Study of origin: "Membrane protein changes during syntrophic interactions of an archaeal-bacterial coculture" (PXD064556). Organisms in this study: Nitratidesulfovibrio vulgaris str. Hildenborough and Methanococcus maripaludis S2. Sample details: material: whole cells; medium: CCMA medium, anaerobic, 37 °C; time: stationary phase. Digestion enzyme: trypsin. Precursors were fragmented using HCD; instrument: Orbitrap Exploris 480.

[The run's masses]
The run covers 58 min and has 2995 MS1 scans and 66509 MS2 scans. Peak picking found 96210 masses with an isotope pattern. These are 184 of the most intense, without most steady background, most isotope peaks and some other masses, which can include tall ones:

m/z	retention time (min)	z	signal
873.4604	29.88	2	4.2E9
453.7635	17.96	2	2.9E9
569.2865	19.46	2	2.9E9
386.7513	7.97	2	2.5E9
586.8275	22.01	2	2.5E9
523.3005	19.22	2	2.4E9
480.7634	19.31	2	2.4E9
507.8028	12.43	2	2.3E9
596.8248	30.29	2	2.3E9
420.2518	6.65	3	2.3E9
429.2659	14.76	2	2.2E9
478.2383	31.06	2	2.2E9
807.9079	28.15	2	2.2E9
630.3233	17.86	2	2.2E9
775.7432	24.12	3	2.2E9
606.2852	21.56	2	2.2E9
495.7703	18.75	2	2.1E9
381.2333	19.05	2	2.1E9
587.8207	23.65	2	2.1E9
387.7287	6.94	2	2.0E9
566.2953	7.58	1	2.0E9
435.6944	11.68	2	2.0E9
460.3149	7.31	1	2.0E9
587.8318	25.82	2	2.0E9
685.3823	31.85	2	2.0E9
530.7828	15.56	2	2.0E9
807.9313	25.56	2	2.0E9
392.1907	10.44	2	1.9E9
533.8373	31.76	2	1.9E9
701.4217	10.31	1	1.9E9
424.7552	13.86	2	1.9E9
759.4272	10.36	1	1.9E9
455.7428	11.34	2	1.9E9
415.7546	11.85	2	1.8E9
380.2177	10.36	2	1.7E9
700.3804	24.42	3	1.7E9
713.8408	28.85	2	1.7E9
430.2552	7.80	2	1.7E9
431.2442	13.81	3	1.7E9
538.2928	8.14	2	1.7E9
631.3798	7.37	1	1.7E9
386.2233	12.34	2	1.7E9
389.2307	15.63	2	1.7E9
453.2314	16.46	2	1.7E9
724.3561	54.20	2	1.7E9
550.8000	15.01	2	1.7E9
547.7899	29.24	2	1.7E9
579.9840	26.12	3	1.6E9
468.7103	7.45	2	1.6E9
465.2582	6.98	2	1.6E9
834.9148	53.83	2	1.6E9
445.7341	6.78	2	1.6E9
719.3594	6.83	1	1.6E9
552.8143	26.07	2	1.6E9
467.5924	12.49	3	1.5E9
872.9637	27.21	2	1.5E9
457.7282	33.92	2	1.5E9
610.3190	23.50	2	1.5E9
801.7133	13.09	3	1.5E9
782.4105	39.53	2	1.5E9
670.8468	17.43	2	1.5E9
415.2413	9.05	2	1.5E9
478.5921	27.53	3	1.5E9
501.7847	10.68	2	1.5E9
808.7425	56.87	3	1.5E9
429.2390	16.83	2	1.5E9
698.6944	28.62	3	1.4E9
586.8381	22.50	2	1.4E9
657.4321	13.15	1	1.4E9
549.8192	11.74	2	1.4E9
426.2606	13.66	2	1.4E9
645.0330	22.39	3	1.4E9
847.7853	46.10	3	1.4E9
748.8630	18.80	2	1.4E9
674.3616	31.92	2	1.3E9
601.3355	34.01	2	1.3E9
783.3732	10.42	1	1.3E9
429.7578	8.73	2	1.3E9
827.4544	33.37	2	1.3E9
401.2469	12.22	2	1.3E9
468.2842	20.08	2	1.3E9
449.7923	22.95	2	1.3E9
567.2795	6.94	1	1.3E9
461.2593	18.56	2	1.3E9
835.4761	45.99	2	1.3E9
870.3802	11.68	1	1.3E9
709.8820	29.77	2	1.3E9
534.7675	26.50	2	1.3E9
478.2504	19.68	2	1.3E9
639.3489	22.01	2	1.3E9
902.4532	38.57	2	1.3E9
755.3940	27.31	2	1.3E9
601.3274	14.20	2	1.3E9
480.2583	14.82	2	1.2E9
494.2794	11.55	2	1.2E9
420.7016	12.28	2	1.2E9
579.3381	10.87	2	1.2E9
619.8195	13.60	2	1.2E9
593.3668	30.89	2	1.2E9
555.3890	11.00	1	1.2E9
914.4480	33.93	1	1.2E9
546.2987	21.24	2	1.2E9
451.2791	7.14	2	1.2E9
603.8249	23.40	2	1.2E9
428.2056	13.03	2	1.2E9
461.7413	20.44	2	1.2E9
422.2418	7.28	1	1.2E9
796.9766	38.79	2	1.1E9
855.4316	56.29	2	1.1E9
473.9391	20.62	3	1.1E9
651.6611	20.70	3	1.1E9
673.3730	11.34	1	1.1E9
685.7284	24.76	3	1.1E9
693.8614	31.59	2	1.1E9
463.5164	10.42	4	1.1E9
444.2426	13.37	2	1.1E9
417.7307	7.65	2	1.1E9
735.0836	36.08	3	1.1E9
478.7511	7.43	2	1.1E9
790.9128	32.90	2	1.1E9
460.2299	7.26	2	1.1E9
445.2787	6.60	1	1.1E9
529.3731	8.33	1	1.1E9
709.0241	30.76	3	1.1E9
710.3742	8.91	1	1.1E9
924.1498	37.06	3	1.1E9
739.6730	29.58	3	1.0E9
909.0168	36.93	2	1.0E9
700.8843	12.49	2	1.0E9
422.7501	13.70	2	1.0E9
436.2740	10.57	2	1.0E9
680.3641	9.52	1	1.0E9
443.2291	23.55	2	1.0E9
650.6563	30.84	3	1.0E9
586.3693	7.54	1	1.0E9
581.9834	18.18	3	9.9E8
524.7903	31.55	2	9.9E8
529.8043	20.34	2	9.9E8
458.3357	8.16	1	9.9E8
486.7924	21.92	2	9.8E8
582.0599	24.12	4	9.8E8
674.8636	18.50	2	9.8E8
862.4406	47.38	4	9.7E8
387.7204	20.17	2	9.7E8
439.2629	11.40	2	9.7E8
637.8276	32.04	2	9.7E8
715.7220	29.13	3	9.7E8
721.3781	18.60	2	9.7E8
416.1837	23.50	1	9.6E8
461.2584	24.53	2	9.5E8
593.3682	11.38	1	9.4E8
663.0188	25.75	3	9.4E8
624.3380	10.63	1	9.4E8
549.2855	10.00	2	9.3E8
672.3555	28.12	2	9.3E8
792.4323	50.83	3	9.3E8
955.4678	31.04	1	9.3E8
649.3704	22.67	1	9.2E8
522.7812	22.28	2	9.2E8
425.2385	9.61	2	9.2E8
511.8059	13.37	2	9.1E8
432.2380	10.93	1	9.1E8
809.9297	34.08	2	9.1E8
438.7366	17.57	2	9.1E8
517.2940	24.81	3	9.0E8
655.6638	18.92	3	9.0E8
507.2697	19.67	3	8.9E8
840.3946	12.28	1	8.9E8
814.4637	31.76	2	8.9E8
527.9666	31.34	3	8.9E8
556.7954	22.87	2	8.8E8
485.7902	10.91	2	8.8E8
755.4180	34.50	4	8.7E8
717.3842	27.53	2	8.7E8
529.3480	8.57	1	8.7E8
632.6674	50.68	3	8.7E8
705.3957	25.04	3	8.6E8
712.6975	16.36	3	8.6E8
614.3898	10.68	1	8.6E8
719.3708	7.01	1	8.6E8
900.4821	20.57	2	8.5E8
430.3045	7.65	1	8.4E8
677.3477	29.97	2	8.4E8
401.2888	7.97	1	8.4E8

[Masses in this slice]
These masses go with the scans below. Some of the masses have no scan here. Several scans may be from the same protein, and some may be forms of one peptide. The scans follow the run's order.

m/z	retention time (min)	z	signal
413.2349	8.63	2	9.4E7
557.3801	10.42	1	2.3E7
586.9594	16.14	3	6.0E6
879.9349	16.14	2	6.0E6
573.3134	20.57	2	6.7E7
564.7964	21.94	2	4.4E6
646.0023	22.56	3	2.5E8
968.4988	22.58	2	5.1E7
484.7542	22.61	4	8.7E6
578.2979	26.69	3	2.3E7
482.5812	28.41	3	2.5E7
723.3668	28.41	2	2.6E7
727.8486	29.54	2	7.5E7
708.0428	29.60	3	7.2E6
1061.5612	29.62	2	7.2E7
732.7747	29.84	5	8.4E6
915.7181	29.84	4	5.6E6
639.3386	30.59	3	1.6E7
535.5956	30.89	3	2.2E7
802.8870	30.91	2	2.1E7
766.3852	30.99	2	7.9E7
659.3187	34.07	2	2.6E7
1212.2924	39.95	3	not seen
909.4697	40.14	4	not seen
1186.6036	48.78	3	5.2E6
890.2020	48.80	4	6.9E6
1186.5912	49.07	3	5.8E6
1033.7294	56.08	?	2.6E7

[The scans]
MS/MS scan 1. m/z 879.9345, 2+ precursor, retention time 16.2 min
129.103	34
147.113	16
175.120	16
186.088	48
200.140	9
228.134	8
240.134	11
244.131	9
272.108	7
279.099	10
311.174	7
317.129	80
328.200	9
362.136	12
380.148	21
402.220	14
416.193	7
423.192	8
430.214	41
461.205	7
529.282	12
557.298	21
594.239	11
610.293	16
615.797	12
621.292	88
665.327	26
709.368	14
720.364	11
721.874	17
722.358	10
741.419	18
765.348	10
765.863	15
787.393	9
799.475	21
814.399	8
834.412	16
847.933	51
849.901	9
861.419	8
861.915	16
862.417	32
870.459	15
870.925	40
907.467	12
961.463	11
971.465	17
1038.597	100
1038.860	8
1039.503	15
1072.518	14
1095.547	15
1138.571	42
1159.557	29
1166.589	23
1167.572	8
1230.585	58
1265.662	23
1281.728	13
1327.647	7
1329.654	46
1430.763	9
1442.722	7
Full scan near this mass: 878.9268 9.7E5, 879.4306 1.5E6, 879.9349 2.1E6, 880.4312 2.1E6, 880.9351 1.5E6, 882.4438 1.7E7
Proposed peptides:
1. ANMIVASTHNVPTM[+15.9949]EK 99%
Peak identities: y5 (621.292) | b3 (317.129) | y11 (1230.585) | parent-CH4SO^2 (847.933) | b2 (186.088) | y12 (1329.654) | b11 (1138.571) | b4 (430.214) | parent-H2O^2 (870.925) | y1-H2O (129.103) | y10 (1159.557) | y12^2 (665.327) | y12-CH4SO (1265.662) | y11-CH4SO (1166.589) | y5-CH4SO (557.298) | y8 (971.465) | y13^2 (721.874) | y1 (147.113) | y7 (834.412) | y10-CH4SO (1095.547) | b10 (1039.503) | a4 (402.220) | y9 (1072.518) | b5 (529.282) | y11^2 (615.797) | y8-CH4SO (907.467) | y6 (720.364) | y14^2 (787.393) | y3 (423.192) | internal-NVP (311.174)

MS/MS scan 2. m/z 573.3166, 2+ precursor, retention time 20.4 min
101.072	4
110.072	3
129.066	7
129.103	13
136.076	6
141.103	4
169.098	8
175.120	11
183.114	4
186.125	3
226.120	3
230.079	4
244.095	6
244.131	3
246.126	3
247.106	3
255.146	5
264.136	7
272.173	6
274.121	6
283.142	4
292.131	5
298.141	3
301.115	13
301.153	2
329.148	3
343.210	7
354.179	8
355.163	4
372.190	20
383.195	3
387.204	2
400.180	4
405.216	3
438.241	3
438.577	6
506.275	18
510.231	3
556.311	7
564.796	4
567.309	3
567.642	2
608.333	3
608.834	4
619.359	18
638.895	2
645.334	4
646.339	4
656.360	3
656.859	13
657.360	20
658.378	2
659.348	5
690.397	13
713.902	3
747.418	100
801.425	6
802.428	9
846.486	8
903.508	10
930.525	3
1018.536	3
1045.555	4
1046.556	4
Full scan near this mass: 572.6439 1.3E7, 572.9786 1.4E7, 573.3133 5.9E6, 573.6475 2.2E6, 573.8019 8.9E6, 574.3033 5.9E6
Proposed peptides:
1. AGNGVGAIYAPR 90%
Peak identities: y7 (747.418) | y4 (506.275) | y5 (619.359) | y6 (690.397) | y1 (175.120) | y9 (903.508) | y8 (846.486) | internal-AP (169.098) | y3 (343.210) | b2 (129.066) | y2 (272.173) | imm Y (136.076) | y2-NH3 (255.146) | a2 (101.072) | parent-NH3^2 (564.796) | internal-AP-CO (141.103) | internal-GAIY (405.216) | b7-NH3 (510.231)

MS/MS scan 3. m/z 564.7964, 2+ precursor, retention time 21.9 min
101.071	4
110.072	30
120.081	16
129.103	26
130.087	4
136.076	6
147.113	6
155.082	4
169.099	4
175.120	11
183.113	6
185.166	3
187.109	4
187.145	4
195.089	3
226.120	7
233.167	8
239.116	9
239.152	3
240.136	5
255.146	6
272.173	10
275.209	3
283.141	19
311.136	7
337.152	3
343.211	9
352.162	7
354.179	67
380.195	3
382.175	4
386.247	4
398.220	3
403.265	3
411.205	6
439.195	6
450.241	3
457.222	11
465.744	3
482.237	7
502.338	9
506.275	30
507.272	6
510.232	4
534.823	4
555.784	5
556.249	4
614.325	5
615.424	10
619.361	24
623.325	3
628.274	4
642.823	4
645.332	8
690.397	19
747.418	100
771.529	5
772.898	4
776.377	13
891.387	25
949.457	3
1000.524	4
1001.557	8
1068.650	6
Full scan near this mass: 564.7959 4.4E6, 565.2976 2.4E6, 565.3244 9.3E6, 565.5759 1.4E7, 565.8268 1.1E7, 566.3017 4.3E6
Compared with scan 2, the neutral mass is about 17.04 Da lighter. The peaks in common include that scan's y1, y2, y3, y4, y5, y6 and y7.
Proposed peptides:
1. AGN[-17.0265]GVGAIYAPR 70%
Peak identities: y7 (747.418) | a5 (354.179) | y4 (506.275) | y5 (619.361) | y6 (690.397) | y1 (175.120) | y2 (272.173) | y3 (343.211) | a7 (482.237) | internal-GN[-17.0265]GV (311.136) | y2-NH3 (255.146) | b6 (439.195) | imm Y (136.076) | b5 (382.175) | a2 (101.071) | b7 (510.232) | y10 (1000.524)

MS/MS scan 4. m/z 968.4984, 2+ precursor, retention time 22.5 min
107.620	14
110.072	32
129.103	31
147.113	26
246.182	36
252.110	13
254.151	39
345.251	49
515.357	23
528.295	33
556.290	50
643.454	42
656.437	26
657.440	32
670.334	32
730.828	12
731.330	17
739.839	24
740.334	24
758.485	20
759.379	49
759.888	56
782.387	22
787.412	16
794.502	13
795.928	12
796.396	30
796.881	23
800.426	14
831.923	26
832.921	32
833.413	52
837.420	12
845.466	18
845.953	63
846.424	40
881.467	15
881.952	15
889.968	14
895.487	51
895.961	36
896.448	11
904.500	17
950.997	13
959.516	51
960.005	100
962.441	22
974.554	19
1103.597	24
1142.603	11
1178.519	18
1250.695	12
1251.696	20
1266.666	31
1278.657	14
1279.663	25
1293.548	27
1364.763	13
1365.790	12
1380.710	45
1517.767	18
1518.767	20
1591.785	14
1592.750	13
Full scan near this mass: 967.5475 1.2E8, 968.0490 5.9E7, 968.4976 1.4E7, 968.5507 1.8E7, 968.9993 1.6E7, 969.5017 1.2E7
Proposed peptides:
1. GTLFHNYETDDKGIVVK 99%
Peak identities: b5 (556.290) | y3 (345.251) | y12 (1380.710) | y6 (643.454) | b3-H2O (254.151) | y2 (246.182) | a5 (528.295) | b6 (670.334) | imm H (110.072) | y14^2 (832.921) | y1-H2O (129.103) | y11 (1266.666) | b11 (1293.548) | y1 (147.113) | b13^2 isotope (740.334) | b13^2 (739.839) | y10 (1103.597) | y5 (515.357) | b8 (962.441) | y7 (758.485) | y13 isotope (1518.767) | y9 (974.554) | b10 (1178.519) | y13 (1517.767) | b13-H2O^2 isotope (731.330) | b13-H2O^2 (730.828)

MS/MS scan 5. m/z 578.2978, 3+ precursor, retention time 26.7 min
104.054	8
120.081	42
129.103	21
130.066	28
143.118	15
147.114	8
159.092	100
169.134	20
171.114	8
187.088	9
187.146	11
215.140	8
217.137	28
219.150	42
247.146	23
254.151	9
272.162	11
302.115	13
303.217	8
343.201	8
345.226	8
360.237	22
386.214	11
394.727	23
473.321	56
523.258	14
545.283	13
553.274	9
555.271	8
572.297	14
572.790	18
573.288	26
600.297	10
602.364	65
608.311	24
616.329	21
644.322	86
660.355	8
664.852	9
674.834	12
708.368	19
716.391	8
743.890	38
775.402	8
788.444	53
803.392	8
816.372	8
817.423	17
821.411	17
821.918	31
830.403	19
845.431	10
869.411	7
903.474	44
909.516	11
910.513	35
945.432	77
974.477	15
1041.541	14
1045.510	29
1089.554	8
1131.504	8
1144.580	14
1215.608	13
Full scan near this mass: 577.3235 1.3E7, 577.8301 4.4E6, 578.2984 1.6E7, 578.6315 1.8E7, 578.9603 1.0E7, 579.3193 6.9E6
Proposed peptides:
1. MRSPTAWDWELGRK 99%
Peak identities: imm W (159.092) | b6 (644.322) | b8 (945.432) | y5 (602.364) | y4 (473.321) | y6 (788.444) | y7 (903.474) | b5 (573.288) | y6^2 (394.727) | y3 (360.237) | a6 (616.329) | y1-H2O (129.103) | b7 (830.403) | internal-LG-CO (143.118) | parent-H2O^3 (572.297) | internal-WD (302.115) | y8^2 (545.283) | y6-NH3^2 (386.214) | imm M (104.054) | y2 (303.217) | y1 (147.114) | y8 (1089.554) | internal-LG (171.114) | b5-H2O (555.271) | b9 (1131.504)
Further peaks fit a co-eluting peptide: VFASIAVAEEFHEKR/3 at m/z 578.31, with b2 (247.146) | y5 (716.391) | y6 (845.431) | y7 (974.477) | y8 (1045.510) | y9 (1144.580)

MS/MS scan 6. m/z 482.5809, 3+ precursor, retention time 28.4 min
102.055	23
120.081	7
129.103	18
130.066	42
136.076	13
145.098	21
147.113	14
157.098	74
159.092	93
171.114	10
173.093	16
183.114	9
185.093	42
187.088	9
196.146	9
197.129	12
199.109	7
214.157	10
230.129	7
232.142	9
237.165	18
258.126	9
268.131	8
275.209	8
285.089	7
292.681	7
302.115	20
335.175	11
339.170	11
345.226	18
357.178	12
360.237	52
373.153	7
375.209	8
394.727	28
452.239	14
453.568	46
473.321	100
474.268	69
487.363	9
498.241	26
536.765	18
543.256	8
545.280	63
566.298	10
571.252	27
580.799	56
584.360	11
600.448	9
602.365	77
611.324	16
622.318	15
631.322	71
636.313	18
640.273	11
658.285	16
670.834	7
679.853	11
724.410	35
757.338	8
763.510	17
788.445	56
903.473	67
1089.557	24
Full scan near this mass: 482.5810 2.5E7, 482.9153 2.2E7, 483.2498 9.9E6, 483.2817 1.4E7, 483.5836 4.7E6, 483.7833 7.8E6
Compared with scan 5, this peptide measures about 287.15 Da lighter. Recurring here: scan 5's y3, y4, y5, y6, y6^2, y7, y8 and y8^2. Shifted by that mass: scan 5's b6 to 357.178 (b4 here), b7 to 543.256 (b5 here), b8 to 658.285 (b6 here).
Proposed peptides:
1. SPTAWDWELGRK 99%
Peak identities: y4 (473.321) | imm W (159.092) | y5 (602.365) | a2 (157.098) | y10^2 (631.322) | y7 (903.473) | y8^2 (545.280) | y6 (788.445) | y9^2 (580.799) | y3 (360.237) | y11^3 (453.568) | b2 (185.093) | y6^2 (394.727) | internal-PTAWD (571.252) | y8 (1089.557) | imm E (102.055) | internal-TA-CO (145.098) | internal-WD (302.115) | y1-H2O (129.103) | y4^2 (237.165) | y8-NH3^2 (536.765) | internal-TA (173.093) | b6 (658.285) | y10-H2O^2 (622.318) | y1 (147.113) | y7^2 (452.239) | b4 (357.178) | y11^2 (679.853) | b6-H2O (640.273) | y5-H2O (584.360) | b4-H2O (339.170) | internal-LG (171.114) | internal-AW (258.126) | b3-H2O (268.131) | internal-PTAWDW (757.338) | b5 (543.256) | y5-H2O^2 (292.681) | internal-AWD (373.153) | internal-PT (199.109) | internal-AW-CO (230.129)
Further peaks fit a co-eluting peptide: QILLYGMK/2 at m/z 483.28, with y3 (335.175) | y4 (498.241) | y5 (611.324) | y6 (724.410)

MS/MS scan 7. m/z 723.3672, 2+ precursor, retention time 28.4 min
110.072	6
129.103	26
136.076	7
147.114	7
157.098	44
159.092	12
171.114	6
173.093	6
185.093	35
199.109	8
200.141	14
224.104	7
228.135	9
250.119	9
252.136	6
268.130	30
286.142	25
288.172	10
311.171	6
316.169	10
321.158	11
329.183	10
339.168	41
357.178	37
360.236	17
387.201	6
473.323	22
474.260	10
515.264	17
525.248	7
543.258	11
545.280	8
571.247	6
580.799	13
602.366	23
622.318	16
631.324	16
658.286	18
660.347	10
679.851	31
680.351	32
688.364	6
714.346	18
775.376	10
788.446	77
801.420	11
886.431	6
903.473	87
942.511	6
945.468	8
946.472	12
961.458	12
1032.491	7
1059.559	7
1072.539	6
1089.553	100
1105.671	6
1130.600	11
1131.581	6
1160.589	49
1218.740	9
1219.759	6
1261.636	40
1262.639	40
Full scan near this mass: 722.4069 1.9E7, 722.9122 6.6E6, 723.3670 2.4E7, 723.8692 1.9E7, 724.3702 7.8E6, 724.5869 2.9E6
The same neutral mass as scan 6, in a different charge state and at about the same time. The peaks in common include scan 6's y5, y6, y7, y8, y8^2, y9^2, y10^2 and y11^2.
Proposed peptides:
1. SPTAWDWELGRK 99%
Peak identities: y8 (1089.553) | y7 (903.473) | y6 (788.446) | y9 (1160.589) | a2 (157.098) | b4-H2O (339.168) | y10 isotope (1262.639) | y10 (1261.636) | b4 (357.178) | b2 (185.093) | y11^2 isotope (680.351) | y11^2 (679.851) | b3-H2O (268.130) | y1-H2O (129.103) | b3 (286.142) | y5 (602.366) | y4 (473.323) | b6 (658.286) | a5 (515.264) | y3 (360.236) | y10-H2O^2 (622.318) | y10^2 (631.324) | y9^2 (580.799) | imm W (159.092) | b5 (543.258) | a4 (329.183) | y8^2 (545.280) | internal-PT (199.109) | y1 (147.114) | b5-H2O (525.248) | internal-TA (173.093) | internal-LG (171.114)

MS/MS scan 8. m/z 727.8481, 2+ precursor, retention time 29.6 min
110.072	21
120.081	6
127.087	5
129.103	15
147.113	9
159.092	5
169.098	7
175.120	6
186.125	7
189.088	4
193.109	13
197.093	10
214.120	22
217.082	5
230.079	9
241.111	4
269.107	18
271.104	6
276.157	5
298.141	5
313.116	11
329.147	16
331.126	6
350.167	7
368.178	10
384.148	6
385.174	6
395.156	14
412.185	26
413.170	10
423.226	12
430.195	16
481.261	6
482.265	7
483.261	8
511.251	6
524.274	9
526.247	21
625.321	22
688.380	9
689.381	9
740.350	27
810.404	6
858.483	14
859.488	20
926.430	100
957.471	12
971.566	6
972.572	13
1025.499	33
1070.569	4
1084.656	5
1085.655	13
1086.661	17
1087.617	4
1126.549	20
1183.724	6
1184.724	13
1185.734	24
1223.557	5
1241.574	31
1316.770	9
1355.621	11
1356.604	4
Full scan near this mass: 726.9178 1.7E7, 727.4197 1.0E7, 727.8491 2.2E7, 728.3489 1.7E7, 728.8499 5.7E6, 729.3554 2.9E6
Proposed peptides:
1. VNDTVWDTTFEK 99%
Peak identities: y7 (926.430) | y8 (1025.499) | y10 (1241.574) | y6 (740.350) | b4-H2O (412.185) | y5 (625.321) | b2 (214.120) | y9 (1126.549) | b4 (430.195) | b3 (329.147) | y1-H2O (129.103) | y3 (423.226) | y11 (1355.621) | internal-NDT-H2O (313.116) | b4-NH3 (413.170) | b2-NH3 (197.093) | y4 (524.274) | internal-ND (230.079) | y1 (147.113) | a2 (186.125) | internal-NDT (331.126) | imm F (120.081) | b5-H2O (511.251) | y2 (276.157) | y10-H2O (1223.557) | internal-DT (217.082) | imm W (159.092) | internal-DT-CO (189.088)
Further peaks fit a co-eluting peptide: HMVLLGIGGSALGAR/2 at m/z 726.42, with y1 (175.120) | b2 (269.107) | b3 (368.178) | b4 (481.261) | y8 (688.380) | y10 (858.483) | y11 (971.566) | y12 (1084.656) | y13 (1183.724)

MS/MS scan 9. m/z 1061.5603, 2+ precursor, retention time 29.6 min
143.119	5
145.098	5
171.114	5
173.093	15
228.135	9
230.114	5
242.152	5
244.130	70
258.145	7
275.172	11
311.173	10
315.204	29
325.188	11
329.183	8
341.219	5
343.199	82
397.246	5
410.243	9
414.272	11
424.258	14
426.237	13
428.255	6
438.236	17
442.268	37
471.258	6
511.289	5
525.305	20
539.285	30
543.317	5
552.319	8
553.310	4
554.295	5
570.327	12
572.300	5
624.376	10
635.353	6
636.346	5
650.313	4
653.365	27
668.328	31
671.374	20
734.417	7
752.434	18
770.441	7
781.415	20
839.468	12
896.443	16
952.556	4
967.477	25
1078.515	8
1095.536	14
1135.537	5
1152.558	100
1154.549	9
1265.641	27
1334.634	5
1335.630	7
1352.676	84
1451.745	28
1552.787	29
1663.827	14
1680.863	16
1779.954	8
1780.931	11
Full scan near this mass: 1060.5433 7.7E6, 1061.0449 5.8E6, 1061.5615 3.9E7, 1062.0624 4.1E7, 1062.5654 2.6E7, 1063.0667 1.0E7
Proposed peptides:
1. TAAVVQTVSLGQADIETYQK 99%
Peak identities: y10 (1152.558) | y12 (1352.676) | b4 (343.199) | b3 (244.130) | b5 (442.268) | y5 (668.328) | y4 (539.285) | a4 (315.204) | y14 (1552.787) | y13 (1451.745) | b7-H2O (653.365) | y11 (1265.641) | y8 (967.477) | b7 (671.374) | y6 (781.415) | b8-H2O (752.434) | y3 (438.236) | y7 (896.443) | y15 (1680.863) | b2 (173.093) | y9 (1095.536) | b5-H2O (424.258) | y15-NH3 (1663.827) | b9-H2O (839.468) | b6 (570.327) | a5 (414.272) | b4-H2O (325.188) | y2 (275.172) | internal-VQT-H2O (311.173) | internal-VQ (228.135) | b6-H2O (552.319) | y9-NH3 (1078.515) | internal-VQT (329.183) | b8 (770.441) | y2-NH3 (258.145) | internal-VVQT (428.255) | internal-AAVV (341.219) | a2 (145.098) | internal-QT (230.114) | y10-NH3 (1135.537) | internal-AAV (242.152) | internal-AV (171.114) | internal-AV-CO (143.119) | b10-H2O (952.556) | y5-H2O (650.313)

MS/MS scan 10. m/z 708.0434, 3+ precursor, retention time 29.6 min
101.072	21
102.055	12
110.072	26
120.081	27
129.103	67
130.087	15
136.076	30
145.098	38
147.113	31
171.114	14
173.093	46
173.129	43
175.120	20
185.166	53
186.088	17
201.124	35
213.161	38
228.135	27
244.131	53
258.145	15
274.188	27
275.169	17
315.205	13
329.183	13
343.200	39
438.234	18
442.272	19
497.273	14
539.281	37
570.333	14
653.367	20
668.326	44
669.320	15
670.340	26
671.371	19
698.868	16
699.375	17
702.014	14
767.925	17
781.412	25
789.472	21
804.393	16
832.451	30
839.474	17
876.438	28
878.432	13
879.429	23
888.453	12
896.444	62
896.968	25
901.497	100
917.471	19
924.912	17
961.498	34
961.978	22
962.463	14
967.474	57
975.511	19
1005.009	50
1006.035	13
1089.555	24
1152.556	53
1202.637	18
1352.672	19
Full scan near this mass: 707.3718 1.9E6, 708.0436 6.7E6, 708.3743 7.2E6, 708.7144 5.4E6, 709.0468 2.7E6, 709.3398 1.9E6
The same neutral mass as scan 9, in a different charge state and at about the same time. Shared peaks include that scan's y3, y4, y5, y6, y7, y8, y10 and y12.
Proposed peptides:
1. TAAVVQTVSLGQADIETYQK 99%
Peak identities: y1-H2O (129.103) | y7 (896.444) | y8 (967.474) | b3 (244.131) | y10 (1152.556) | b2 (173.093) | y5 (668.326) | internal-TV-CO (173.129) | b4 (343.200) | a2 (145.098) | y4 (539.281) | internal-TV (201.124) | y1 (147.113) | imm Y (136.076) | internal-VQ (228.135) | y6 (781.412) | imm Q (101.072) | b7-H2O (653.367) | b7 (671.371) | y12 (1352.672) | b5 (442.272) | y18^2 (975.511) | y3 (438.234) | b9-H2O (839.474) | internal-GQ (186.088) | y2 (275.169) | y1-NH3 (130.087) | y2-NH3 (258.145) | b6 (570.333) | internal-AV (171.114) | a4 (315.205) | y7-H2O (878.432) | internal-VQT (329.183) | imm E (102.055)

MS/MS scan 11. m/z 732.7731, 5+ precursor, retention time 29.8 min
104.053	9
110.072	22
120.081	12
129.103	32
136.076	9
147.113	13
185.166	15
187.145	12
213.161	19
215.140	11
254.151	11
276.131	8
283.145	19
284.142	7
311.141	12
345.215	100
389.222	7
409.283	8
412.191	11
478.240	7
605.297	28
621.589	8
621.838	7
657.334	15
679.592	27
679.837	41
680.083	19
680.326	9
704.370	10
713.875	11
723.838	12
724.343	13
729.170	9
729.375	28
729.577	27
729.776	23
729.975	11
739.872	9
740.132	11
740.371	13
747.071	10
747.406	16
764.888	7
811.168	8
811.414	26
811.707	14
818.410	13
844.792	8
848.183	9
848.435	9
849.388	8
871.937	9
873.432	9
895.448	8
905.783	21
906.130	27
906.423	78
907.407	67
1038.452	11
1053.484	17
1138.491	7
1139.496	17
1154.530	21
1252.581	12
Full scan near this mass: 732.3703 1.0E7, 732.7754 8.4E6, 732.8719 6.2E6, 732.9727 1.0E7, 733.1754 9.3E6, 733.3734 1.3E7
Proposed peptides:
1. GTLFHNYETDDKGIVVKANMIVASTHNVPTMEK 90%
Peak identities: y1-H2O (129.103) | parent-NH3^5 (729.375) | y5 (605.297) | parent-NH3^5 isotope (729.577) | parent-NH3^5 2nd isotope (729.776) | imm H (110.072) | y21^3 isotope (747.406) | y12^2 (657.334) | y7 (818.410) | y1 (147.113) | imm F (120.081) | b3-H2O (254.151) | parent-NH3^5 3rd isotope (729.975) | y13^2 (713.875) | y21^3 (747.071) | y6 (704.370) | y16^2 (871.937) | imm Y (136.076) | imm M (104.053) | parent-H2O^5 (729.170) | b16^2 (895.448) | y8^2 (478.240)

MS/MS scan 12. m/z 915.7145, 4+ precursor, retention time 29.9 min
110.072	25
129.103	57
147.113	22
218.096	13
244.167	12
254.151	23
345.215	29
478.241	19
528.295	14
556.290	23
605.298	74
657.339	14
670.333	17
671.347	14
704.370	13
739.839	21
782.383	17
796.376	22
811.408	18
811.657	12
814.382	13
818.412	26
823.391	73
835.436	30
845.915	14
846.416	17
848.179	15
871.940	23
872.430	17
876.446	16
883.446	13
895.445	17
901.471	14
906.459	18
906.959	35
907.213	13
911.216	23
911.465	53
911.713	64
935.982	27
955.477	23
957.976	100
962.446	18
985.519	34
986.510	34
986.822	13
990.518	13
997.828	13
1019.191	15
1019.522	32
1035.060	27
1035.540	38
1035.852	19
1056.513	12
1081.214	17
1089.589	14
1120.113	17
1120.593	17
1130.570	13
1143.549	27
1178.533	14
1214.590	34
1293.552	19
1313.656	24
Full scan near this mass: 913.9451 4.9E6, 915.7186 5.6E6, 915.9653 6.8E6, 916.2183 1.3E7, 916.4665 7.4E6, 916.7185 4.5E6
The same neutral mass as scan 11, at another charge and at about the same time. Shared peaks include scan 11's b16^2, y1, y5, y6, y7, y8^2, y12^2 and y16^2.
Proposed peptides:
1. GTLFHNYETDDKGIVVKANMIVASTHNVPTMEK 99%
Peak identities: y5 (605.298) | parent-NH3^4 isotope (911.713) | y1-H2O (129.103) | parent-NH3^4 (911.465) | y28^3 (1035.540) | y11 (1214.590) | b18-NH3^2 (986.510) | y18^2 (985.519) | b28^3 isotope (1019.522) | y19^2 (1035.060) | y17^2 (935.982) | y10 (1143.549) | y7 (818.412) | imm H (110.072) | y12 (1313.656) | b3-H2O (254.151) | y16^2 (871.940) | parent-H2O^4 (911.216) | y8 (955.477) | b5 (556.290) | b14^2 (796.376) | y1 (147.113) | b13^2 (739.839) | y8^2 (478.241) | b11 (1293.552) | b8 (962.446) | y29^3 (1081.214) | y21^2 (1120.113) | b6 (670.333) | b16^2 (895.445) | b15^2 isotope (846.416) | b28^3 (1019.191) | y12^2 (657.339) | a5 (528.295) | b10 (1178.533) | b15^2 (845.915) | y6 (704.370) | y9 (1056.513) | a3 (244.167)

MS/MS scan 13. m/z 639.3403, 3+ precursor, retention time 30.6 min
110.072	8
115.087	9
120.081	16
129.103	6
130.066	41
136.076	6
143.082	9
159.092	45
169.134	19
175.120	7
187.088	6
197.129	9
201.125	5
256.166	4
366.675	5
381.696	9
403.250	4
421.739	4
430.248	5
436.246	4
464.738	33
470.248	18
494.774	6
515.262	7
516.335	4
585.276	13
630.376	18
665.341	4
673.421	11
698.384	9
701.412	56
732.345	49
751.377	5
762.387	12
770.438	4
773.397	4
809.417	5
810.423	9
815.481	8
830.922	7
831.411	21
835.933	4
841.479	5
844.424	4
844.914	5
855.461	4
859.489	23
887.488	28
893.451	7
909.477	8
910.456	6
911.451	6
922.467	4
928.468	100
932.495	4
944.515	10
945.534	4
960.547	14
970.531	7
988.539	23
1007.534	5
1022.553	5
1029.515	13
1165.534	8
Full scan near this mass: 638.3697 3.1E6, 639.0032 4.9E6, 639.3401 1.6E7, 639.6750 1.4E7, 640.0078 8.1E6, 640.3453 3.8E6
Proposed peptides:
1. RVFINAWTPVFDTHGR 99%
Peak identities: y8 (928.468) | b6 (701.412) | y6 (732.345) | imm W (159.092) | y8^2 (464.738) | b7 (887.488) | b8 (988.539) | y7 (831.411) | internal-PV-CO (169.134) | y4 (470.248) | b5 (630.376) | imm F (120.081) | a8 (960.547) | y9 (1029.515) | y5 (585.276) | a6 (673.421) | internal-PV (197.129) | imm H (110.072) | y1 (175.120) | b8-H2O (970.531) | y9^2 (515.262) | y14^2 (830.922) | b8^2 (494.774) | y8-H2O isotope (911.451) | y8-H2O (910.456) | y6^2 (366.675) | b4 (516.335) | b3 (403.250)

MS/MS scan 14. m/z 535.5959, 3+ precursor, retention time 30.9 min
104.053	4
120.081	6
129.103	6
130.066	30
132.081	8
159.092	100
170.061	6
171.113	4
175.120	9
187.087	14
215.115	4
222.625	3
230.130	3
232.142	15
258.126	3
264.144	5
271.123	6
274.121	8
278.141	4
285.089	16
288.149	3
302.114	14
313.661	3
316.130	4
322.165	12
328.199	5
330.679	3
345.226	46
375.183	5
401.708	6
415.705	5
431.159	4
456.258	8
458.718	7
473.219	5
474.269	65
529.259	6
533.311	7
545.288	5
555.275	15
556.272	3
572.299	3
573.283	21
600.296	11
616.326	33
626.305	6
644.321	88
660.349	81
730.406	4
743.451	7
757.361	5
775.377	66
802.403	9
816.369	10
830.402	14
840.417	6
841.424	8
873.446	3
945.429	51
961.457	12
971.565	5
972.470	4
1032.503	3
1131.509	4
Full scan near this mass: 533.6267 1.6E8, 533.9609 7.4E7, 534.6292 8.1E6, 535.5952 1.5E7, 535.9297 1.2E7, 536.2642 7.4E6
Compared with scan 5, the neutral mass is about 128.11 Da lighter. Recurring here: that scan's b5, b6, b7, b8 and b9. Shifted by that mass, divided by the ion's charge: that scan's y5 to 474.269 (y4 here), y6 to 660.349 (y5 here), y6^2 to 330.679 (y5^2 here), y7 to 775.377 (y6 here), y8 to 961.457 (y7 here).
Proposed peptides:
1. MRSPTAWDWELGR 99%
Peak identities: imm W (159.092) | b6 (644.321) | y5 (660.349) | y6 (775.377) | y4 (474.269) | b8 (945.429) | y3 (345.226) | a6 (616.326) | b5 (573.283) | y2 (232.142) | b5-H2O (555.275) | b7 (830.402) | internal-WD (302.114) | y7 (961.457) | y5-NH3^2 (322.165) | y1 (175.120) | a7 (802.403) | internal-WD-CO (274.121) | y4-H2O (456.258) | b2-NH3 (271.123) | b6-H2O (626.305) | b7^2 (415.705) | b3 (375.183) | a5 (545.288) | b8^2 (473.219) | y6-H2O (757.361) | y3-NH3 (328.199) | b5-H2O^2 (278.141) | imm M (104.053) | b9 (1131.509) | internal-DWE (431.159) | y2-NH3 (215.115) | internal-WE (316.130) | internal-LG (171.113) | y8 (1032.503) | b2 (288.149) | internal-AW-CO (230.130) | internal-AW (258.126) | b6-H2O^2 (313.661) | y5^2 (330.679)

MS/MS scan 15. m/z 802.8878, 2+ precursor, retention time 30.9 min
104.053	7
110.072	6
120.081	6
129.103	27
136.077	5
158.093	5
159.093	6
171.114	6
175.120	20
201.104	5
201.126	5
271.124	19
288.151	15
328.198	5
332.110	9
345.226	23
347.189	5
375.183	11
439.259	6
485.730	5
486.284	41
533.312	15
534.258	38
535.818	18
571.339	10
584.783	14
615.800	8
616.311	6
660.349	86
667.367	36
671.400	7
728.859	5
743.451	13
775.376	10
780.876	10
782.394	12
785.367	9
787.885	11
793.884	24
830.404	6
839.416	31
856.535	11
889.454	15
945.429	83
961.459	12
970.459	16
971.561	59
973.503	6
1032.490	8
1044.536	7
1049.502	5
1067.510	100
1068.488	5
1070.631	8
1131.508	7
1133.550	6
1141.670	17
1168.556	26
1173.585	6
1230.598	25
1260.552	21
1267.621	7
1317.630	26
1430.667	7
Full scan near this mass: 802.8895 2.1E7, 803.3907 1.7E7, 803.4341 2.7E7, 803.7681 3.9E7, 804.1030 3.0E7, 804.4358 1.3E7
Same neutral mass as scan 14, at another charge and at about the same time. Shared peaks include scan 14's b8, b9, y1, y3, y5, y6, y7 and y8.
Proposed peptides:
1. MRSPTAWDWELGR 99%
Peak identities: y5 (660.349) | b8 (945.429) | y11 (1317.630) | y10 (1230.598) | parent-H2O^2 (793.884) | y3 (345.226) | b10 (1260.552) | y1 (175.120) | b2-NH3 (271.124) | b2 (288.151) | y7 (961.459) | b3 (375.183) | y6 (775.376) | y8 (1032.490) | y10^2 (615.800) | b12 (1430.667) | b9 (1131.508) | imm M (104.053) | b7 (830.404) | internal-LG (171.114) | y9 (1133.550) | imm W (159.093) | y3-NH3 (328.198) | y12-NH3^2 (728.859) | y1-NH3 (158.093) | a3 (347.189)
Further peaks fit a co-eluting peptide: TDDVEAELDNDVLR/2 at m/z 802.38, with b3 (332.110) | y8 (973.503) | y9 (1044.536) | y10 (1173.585)

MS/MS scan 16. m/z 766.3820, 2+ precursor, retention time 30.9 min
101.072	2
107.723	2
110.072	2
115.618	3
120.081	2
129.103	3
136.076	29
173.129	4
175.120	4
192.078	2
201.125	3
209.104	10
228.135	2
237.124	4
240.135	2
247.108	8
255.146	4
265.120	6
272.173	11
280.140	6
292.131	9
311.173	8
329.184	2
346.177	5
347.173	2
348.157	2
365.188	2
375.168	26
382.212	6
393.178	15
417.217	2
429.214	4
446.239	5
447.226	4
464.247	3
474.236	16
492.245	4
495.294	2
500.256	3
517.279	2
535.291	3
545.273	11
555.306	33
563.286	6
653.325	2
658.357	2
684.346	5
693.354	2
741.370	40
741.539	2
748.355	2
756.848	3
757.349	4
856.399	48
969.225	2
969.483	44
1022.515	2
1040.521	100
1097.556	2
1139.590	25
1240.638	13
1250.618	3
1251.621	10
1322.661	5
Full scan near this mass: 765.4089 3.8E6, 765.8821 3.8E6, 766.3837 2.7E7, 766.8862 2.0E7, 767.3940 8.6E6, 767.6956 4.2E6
Proposed peptides:
1. GAYTVAIDGEPWPR 99%
Peak identities: y9 (1040.521) | y7 (856.399) | y8 (969.483) | y6 (741.370) | y4 (555.306) | imm Y (136.076) | b4-H2O (375.168) | y10 (1139.590) | b5-H2O (474.236) | b4 (393.178) | y11 (1240.638) | b6-H2O (545.273) | y2 (272.173) | b3 (292.131) | internal-YT-H2O (247.108) | b6 (563.286) | internal-YT (265.120) | y5 (684.346) | y1 (175.120) | y2-NH3 (255.146) | internal-YT-CO (237.124) | b5 (492.245) | internal-TV-CO (173.129) | internal-TV (201.125) | a6 (535.291) | y9-H2O (1022.515) | b7-H2O (658.357) | a2 (101.072) | y12-H2O^2 (693.354)

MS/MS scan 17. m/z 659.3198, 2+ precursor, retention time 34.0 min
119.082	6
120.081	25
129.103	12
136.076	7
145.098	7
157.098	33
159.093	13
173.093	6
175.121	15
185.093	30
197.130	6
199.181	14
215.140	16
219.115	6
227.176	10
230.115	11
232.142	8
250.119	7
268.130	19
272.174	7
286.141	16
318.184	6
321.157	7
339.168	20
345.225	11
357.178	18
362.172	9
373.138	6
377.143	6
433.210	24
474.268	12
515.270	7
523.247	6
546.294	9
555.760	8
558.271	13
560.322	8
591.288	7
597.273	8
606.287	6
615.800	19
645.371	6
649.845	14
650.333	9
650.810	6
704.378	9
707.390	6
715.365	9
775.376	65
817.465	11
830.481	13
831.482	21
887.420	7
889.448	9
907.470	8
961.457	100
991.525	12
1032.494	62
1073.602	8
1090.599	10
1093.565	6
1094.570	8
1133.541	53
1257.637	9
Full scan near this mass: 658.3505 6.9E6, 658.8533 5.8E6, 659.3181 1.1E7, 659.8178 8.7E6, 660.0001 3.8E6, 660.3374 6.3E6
Relative to scan 7, this peptide measures about 128.09 Da lighter. The peaks in common include that scan's b2, b3 and b4. Shifted by that mass: that scan's y3 to 232.142 (y2 here), y4 to 345.225 (y3 here), y5 to 474.268 (y4 here), y7 to 775.376 (y6 here), y8 to 961.457 (y7 here).
Proposed peptides:
1. SPTAWDWELGR 99%
Peak identities: y7 (961.457) | y6 (775.376) | y8 (1032.494) | y9 (1133.541) | a2 (157.098) | b2 (185.093) | b4-H2O (339.168) | b3-H2O (268.130) | y10^2 (615.800) | b4 (357.178) | b3 (286.141) | y1 (175.121) | y9-H2O^2 (558.271) | imm W (159.093) | y4 (474.268) | y3 (345.225) | y2 (232.142) | internal-TA-CO (145.098) | internal-TA (173.093) | parent-NH3^2 (650.810)

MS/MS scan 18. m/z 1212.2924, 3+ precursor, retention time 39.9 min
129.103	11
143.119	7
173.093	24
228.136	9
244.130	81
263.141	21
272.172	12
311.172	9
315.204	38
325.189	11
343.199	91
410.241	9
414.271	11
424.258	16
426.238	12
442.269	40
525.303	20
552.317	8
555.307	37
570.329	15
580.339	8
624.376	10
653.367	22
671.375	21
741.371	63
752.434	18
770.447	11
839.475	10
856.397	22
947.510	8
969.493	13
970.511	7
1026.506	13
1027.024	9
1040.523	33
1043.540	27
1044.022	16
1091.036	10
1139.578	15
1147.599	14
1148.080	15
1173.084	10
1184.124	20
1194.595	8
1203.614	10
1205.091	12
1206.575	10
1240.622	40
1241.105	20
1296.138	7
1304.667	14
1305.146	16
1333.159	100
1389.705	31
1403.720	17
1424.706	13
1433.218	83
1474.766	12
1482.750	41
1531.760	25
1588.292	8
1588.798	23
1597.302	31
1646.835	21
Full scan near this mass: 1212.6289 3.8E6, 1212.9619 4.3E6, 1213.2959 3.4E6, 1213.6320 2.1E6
Against scan 10, the neutral mass is about 1512.75 Da heavier. The peaks in common include scan 10's b2, b3, b4, b5, b6 and b7.
Proposed peptides:
1. TAAVVQTVSLGQADIETYQKGAYTVAIDGEPWPR 99%
Peak identities: y24^2 (1333.159) | b4 (343.199) | y26^2 (1433.218) | b3 (244.130) | y6 (741.371) | y27^2 (1482.750) | b5 (442.269) | y11 (1240.622) | a4 (315.204) | y4 (555.307) | y9 (1040.523) | y29^2 (1597.302) | y25^2 (1389.705) | b20-H2O^2 (1043.540) | y14 (1531.760) | b2 (173.093) | y29-NH3^2 (1588.798) | y7 (856.397) | b7-H2O (653.367) | b7 (671.375) | y30^2 (1646.835) | b8-H2O (752.434) | y12 (1403.720) | b5-H2O (424.258) | b6 (570.329) | y10 (1139.578) | y8 (969.493) | y26-NH3^2 (1424.706) | y18^2 (1026.506) | y2 (272.172) | y21^2 (1205.091) | b4-H2O (325.189) | b8 (770.447) | a5 (414.271) | y19^2 (1091.036) | b9-H2O (839.475) | internal-VQ (228.136) | y29-H2O^2 (1588.292) | b6-H2O (552.317) | y23-NH3^2 (1296.138)

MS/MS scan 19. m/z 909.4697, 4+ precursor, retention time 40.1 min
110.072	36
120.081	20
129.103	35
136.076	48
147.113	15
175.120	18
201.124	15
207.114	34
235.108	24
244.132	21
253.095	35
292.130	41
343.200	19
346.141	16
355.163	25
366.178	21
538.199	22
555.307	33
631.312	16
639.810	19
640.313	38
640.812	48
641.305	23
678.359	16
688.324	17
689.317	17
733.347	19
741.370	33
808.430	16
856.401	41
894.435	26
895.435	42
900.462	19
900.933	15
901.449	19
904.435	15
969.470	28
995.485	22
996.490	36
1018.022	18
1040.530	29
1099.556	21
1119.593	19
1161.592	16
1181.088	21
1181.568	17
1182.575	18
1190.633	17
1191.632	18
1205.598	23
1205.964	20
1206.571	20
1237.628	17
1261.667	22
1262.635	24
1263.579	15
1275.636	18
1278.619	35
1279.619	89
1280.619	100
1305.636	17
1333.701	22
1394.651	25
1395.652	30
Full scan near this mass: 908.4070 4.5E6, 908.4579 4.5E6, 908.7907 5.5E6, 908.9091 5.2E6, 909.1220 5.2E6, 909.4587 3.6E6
Same neutral mass as scan 18, at another charge and at about the same time. Recurring here: scan 18's b3, b4, y4, y6, y7 and y9.
Proposed peptides:
1. TAAVVQTVSLGQADIETYQKGAYTVAIDGEPWPR 60%
Peak identities: imm Y (136.076) | y7 (856.401) | y6 (741.370) | y4 (555.307) | y9 (1040.530) | y8 (969.470) | b26^2 (1333.701) | b3 (244.132) | b4 (343.200) | y18-NH3^2 (1018.022) | y1 (175.120)
Further peaks fit a co-eluting peptide: AYGMDPWTSEAADVFR/2 at m/z 908.41, with b2 (235.108) | b3 (292.130) | b5 (538.199) | y6 (678.359) | y8 (894.435) | y9 (995.485) | y10 (1181.568) | y11 (1278.619)

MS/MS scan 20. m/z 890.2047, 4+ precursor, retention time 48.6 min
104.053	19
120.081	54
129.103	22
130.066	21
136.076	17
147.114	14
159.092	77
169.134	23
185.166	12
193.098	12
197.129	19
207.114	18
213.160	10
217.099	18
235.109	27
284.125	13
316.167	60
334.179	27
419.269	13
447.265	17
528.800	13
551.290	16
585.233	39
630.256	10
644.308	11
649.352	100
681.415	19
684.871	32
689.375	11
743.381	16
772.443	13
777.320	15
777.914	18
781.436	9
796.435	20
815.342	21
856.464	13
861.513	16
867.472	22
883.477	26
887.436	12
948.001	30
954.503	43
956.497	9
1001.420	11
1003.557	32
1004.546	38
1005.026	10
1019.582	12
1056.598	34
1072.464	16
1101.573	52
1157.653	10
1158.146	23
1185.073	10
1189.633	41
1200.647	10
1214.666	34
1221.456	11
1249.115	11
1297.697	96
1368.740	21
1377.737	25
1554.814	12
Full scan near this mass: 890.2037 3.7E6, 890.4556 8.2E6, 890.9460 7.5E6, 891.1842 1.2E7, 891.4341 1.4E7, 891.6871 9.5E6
Proposed peptides:
1. FSVIVDDKVWPGEWDMVWAPVFSADGAHVAVK 99%
Peak identities: y13^2 (649.352) | y13 (1297.697) | imm W (159.092) | b3-H2O (316.167) | imm F (120.081) | y11 (1101.573) | y10 (954.503) | b10 (1189.633) | internal-PGEWD (585.233) | b9 (1003.557) | y14^2 (684.871) | b3 (334.179) | b2 (235.109) | internal-PV-CO (169.134) | y1-H2O (129.103) | y9 (867.472) | y14 (1368.740) | y8 (796.435) | internal-PV (197.129) | y7 (681.415) | imm M (104.053) | y15^2 (777.914) | a2 (207.114) | b2-H2O (217.099) | b4 (447.265) | y11^2 (551.290) | y1 (147.114) | a4 (419.269) | internal-PGE (284.125) | y15 (1554.814) | internal-VI-CO (185.166) | b15^2 (887.436) | y12 (1200.647) | y22^2 (1185.073) | internal-VI (213.160)
Further peaks fit a co-eluting peptide: EGNFGAAFGNVDENMLEGFALYGTPEEVVEKVK/4 at m/z 890.93, with y9 (1056.598) | y10 (1157.653) | y11 (1214.666) | y12 (1377.737)

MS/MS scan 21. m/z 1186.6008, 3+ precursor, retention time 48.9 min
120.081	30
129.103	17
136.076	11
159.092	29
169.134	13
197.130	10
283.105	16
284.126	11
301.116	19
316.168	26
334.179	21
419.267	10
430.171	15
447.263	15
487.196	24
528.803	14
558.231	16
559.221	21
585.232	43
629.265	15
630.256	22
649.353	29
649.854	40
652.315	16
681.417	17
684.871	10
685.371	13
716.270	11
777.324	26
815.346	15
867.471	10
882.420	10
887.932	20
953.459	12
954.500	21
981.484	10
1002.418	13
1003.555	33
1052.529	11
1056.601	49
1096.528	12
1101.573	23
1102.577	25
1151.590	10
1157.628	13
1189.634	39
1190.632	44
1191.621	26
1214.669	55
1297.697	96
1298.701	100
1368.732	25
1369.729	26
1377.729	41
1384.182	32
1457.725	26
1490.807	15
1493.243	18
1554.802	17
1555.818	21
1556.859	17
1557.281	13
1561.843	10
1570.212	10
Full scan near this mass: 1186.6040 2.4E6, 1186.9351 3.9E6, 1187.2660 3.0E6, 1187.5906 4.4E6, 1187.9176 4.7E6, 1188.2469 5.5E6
The same neutral mass as scan 20, in a different charge state and at about the same time. The peaks in common include that scan's y9, y10, y11, y13, y13^2, y14, y14^2 and y15.
Proposed peptides:
1. FSVIVDDKVWPGEWDMVWAPVFSADGAHVAVK 90%
Peak identities: y13 isotope (1298.701) | y13 (1297.697) | b10 isotope (1190.632) | internal-PGEWD (585.232) | y13^2 isotope (649.854) | b10 (1189.634) | b9 (1003.555) | imm F (120.081) | imm W (159.092) | y13^2 (649.353) | b3-H2O (316.168) | y14 isotope (1369.729) | y14 (1368.732) | y11 isotope (1102.577) | y11 (1101.573) | b3 (334.179) | y10 (954.500) | y1-H2O (129.103) | y15 (1554.802) | y7 (681.417) | b4 (447.263) | y14^2 isotope (685.371) | internal-PGE (284.126) | y9 (867.471) | a4 (419.267) | y14^2 (684.871)
Further peaks fit a co-eluting peptide: EGNFGAAFGNVDENMLEGFALYGTPEEVVEKVK/3 at m/z 1187.58, with b3 (301.116) | y9 (1056.601) | y11 (1214.669) | y12 (1377.729)

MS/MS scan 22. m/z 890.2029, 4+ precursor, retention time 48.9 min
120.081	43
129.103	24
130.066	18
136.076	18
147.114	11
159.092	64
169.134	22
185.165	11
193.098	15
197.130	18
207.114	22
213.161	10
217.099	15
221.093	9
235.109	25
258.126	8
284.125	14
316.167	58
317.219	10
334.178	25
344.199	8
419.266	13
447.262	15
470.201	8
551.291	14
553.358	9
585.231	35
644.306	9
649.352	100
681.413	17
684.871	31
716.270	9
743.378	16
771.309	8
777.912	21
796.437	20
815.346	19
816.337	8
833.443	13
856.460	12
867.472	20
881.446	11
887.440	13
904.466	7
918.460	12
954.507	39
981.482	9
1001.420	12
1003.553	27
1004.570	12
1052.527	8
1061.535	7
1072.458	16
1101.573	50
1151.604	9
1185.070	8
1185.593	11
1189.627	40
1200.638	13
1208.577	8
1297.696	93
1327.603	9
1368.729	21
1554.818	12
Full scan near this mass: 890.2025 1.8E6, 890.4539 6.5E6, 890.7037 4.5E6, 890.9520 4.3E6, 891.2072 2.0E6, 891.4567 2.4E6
Same neutral mass as scan 21, in a different charge state and at about the same time. Recurring here: that scan's y9, y10, y11, y13, y13^2, y14, y14^2 and y15.
Proposed peptides:
1. FSVIVDDKVWPGEWDMVWAPVFSADGAHVAVK 99%
Peak identities: y13^2 (649.352) | y13 (1297.696) | imm W (159.092) | b3-H2O (316.167) | y11 (1101.573) | imm F (120.081) | b10 (1189.627) | y10 (954.507) | internal-PGEWD (585.231) | y14^2 (684.871) | b9 (1003.553) | b2 (235.109) | b3 (334.178) | y1-H2O (129.103) | a2 (207.114) | internal-PV-CO (169.134) | y15^2 (777.912) | y14 (1368.729) | y8 (796.437) | y9 (867.472) | internal-PV (197.130) | y7 (681.413) | b2-H2O (217.099) | b4 (447.262) | internal-PGE (284.125) | y11^2 (551.291) | y12 (1200.638) | b15^2 (887.440) | a4 (419.266) | y15 (1554.818) | y1 (147.114) | internal-VI-CO (185.165) | y3 (317.219) | internal-VI (213.161) | internal-PGEWDM (716.270) | y22^2 (1185.070) | internal-WA (258.126) | internal-PVF (344.199)

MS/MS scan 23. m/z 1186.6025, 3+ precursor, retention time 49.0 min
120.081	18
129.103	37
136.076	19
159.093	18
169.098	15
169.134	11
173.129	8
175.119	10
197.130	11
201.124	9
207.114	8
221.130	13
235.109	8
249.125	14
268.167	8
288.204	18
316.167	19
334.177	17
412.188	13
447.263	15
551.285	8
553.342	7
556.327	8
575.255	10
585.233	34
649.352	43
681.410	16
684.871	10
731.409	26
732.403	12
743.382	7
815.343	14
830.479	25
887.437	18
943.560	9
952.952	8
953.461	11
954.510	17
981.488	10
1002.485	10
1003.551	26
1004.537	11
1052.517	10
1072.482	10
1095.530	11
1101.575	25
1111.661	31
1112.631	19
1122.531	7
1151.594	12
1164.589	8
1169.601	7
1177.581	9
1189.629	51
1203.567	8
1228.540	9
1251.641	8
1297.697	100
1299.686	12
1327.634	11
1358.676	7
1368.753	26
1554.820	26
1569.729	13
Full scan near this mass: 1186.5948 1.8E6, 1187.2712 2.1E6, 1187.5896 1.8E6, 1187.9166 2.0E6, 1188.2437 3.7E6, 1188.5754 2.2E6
Same neutral mass as scan 22, at another charge and at about the same time. Recurring here: scan 22's y10, y11, y11^2, y13, y13^2, y14, y14^2 and y15.
Proposed peptides:
1. FSVIVDDKVWPGEWDMVWAPVFSADGAHVAVK 90%
Peak identities: y13 (1297.697) | b10 (1189.629) | y13^2 (649.352) | y1-H2O (129.103) | internal-PGEWD (585.233) | b9 (1003.551) | y14 (1368.753) | y15 (1554.820) | y11 (1101.575) | b3-H2O (316.167) | imm W (159.093) | b15^2 (887.437) | imm F (120.081) | b3 (334.177) | y10 (954.510) | y7 (681.410) | b4 (447.263) | internal-AP (169.098) | b16^2 isotope (953.461) | b18^2 (1095.530) | internal-PV (197.130) | internal-PV-CO (169.134) | y24^2 (1327.634) | y14^2 (684.871) | b17^2 (1002.485) | internal-APV (268.167) | b2 (235.109) | a2 (207.114) | y11^2 (551.285) | b16^2 (952.952) | y5 (553.342) | b19-NH3^2 (1122.531)

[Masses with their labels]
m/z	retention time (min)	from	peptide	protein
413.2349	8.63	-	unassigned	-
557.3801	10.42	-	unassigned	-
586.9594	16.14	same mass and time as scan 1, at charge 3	ANMIVASTHNVPTM[+15.9949]EK	vhuA
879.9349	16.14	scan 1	ANMIVASTHNVPTM[+15.9949]EK	vhuA
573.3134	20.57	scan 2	AGNGVGAIYAPR	vhuA
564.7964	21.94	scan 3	AGN[-17.0265]GVGAIYAPR (uncertain)	vhuA, if the peptide is right
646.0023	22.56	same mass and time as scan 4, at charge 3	GTLFHNYETDDKGIVVK	vhuA
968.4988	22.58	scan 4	GTLFHNYETDDKGIVVK	vhuA
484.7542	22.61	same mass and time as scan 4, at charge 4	GTLFHNYETDDKGIVVK	vhuA
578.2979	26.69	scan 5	MRSPTAWDWELGRK	Uncharacterized protein (A0A0H3ABL8)
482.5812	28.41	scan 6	SPTAWDWELGRK	Uncharacterized protein (A0A0H3ABL8)
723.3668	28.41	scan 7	SPTAWDWELGRK	Uncharacterized protein (A0A0H3ABL8)
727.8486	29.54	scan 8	VNDTVWDTTFEK	Uncharacterized protein (A0A0H3ABL8)
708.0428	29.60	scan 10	TAAVVQTVSLGQADIETYQK	Uncharacterized protein (A0A0H3ABL8)
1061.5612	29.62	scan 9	TAAVVQTVSLGQADIETYQK	Uncharacterized protein (A0A0H3ABL8)
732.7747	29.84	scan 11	GTLFHNYETDDKGIVVKANMIVASTHNVPTMEK	vhuA
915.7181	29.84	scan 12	GTLFHNYETDDKGIVVKANMIVASTHNVPTMEK	vhuA
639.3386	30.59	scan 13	RVFINAWTPVFDTHGR	Uncharacterized protein (A0A0H3ABL8)
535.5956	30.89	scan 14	MRSPTAWDWELGR	Uncharacterized protein (A0A0H3ABL8)
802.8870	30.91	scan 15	MRSPTAWDWELGR	Uncharacterized protein (A0A0H3ABL8)
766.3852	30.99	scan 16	GAYTVAIDGEPWPR	Uncharacterized protein (A0A0H3ABL8)
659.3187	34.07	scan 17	SPTAWDWELGR	Uncharacterized protein (A0A0H3ABL8)
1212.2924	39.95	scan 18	TAAVVQTVSLGQADIETYQKGAYTVAIDGEPWPR	Uncharacterized protein (A0A0H3ABL8)
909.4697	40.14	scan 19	TAAVVQTVSLGQADIETYQKGAYTVAIDGEPWPR (uncertain)	Uncharacterized protein (A0A0H3ABL8), if the peptide is right
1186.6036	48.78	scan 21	FSVIVDDKVWPGEWDMVWAPVFSADGAHVAVK	a variant or close relative of Uncharacterized protein (A0A0H3ABL8)
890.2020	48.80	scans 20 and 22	FSVIVDDKVWPGEWDMVWAPVFSADGAHVAVK	a variant or close relative of Uncharacterized protein (A0A0H3ABL8)
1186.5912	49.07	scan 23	FSVIVDDKVWPGEWDMVWAPVFSADGAHVAVK	a variant or close relative of Uncharacterized protein (A0A0H3ABL8)
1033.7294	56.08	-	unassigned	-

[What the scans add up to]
- Scans 1, 2, 4, 11 and 12: 4 peptides of F420-non-reducing hydrogenase subunit alpha (vhuA, Q6LWL5, Methanococcus maripaludis). These scans cover residues 363-407 of its 418 residues. Scan 3 may belong here too.
- Scans 5, 6, 7, 8, 9, 10, 13, 14, 15, 16, 17, 18, 20, 21, 22 and 23: 10 peptides of Uncharacterized protein (Dvul_2712, A0A0H3ABL8, Nitratidesulfovibrio vulgaris) or of its close relatives. Scan 19 may belong here too.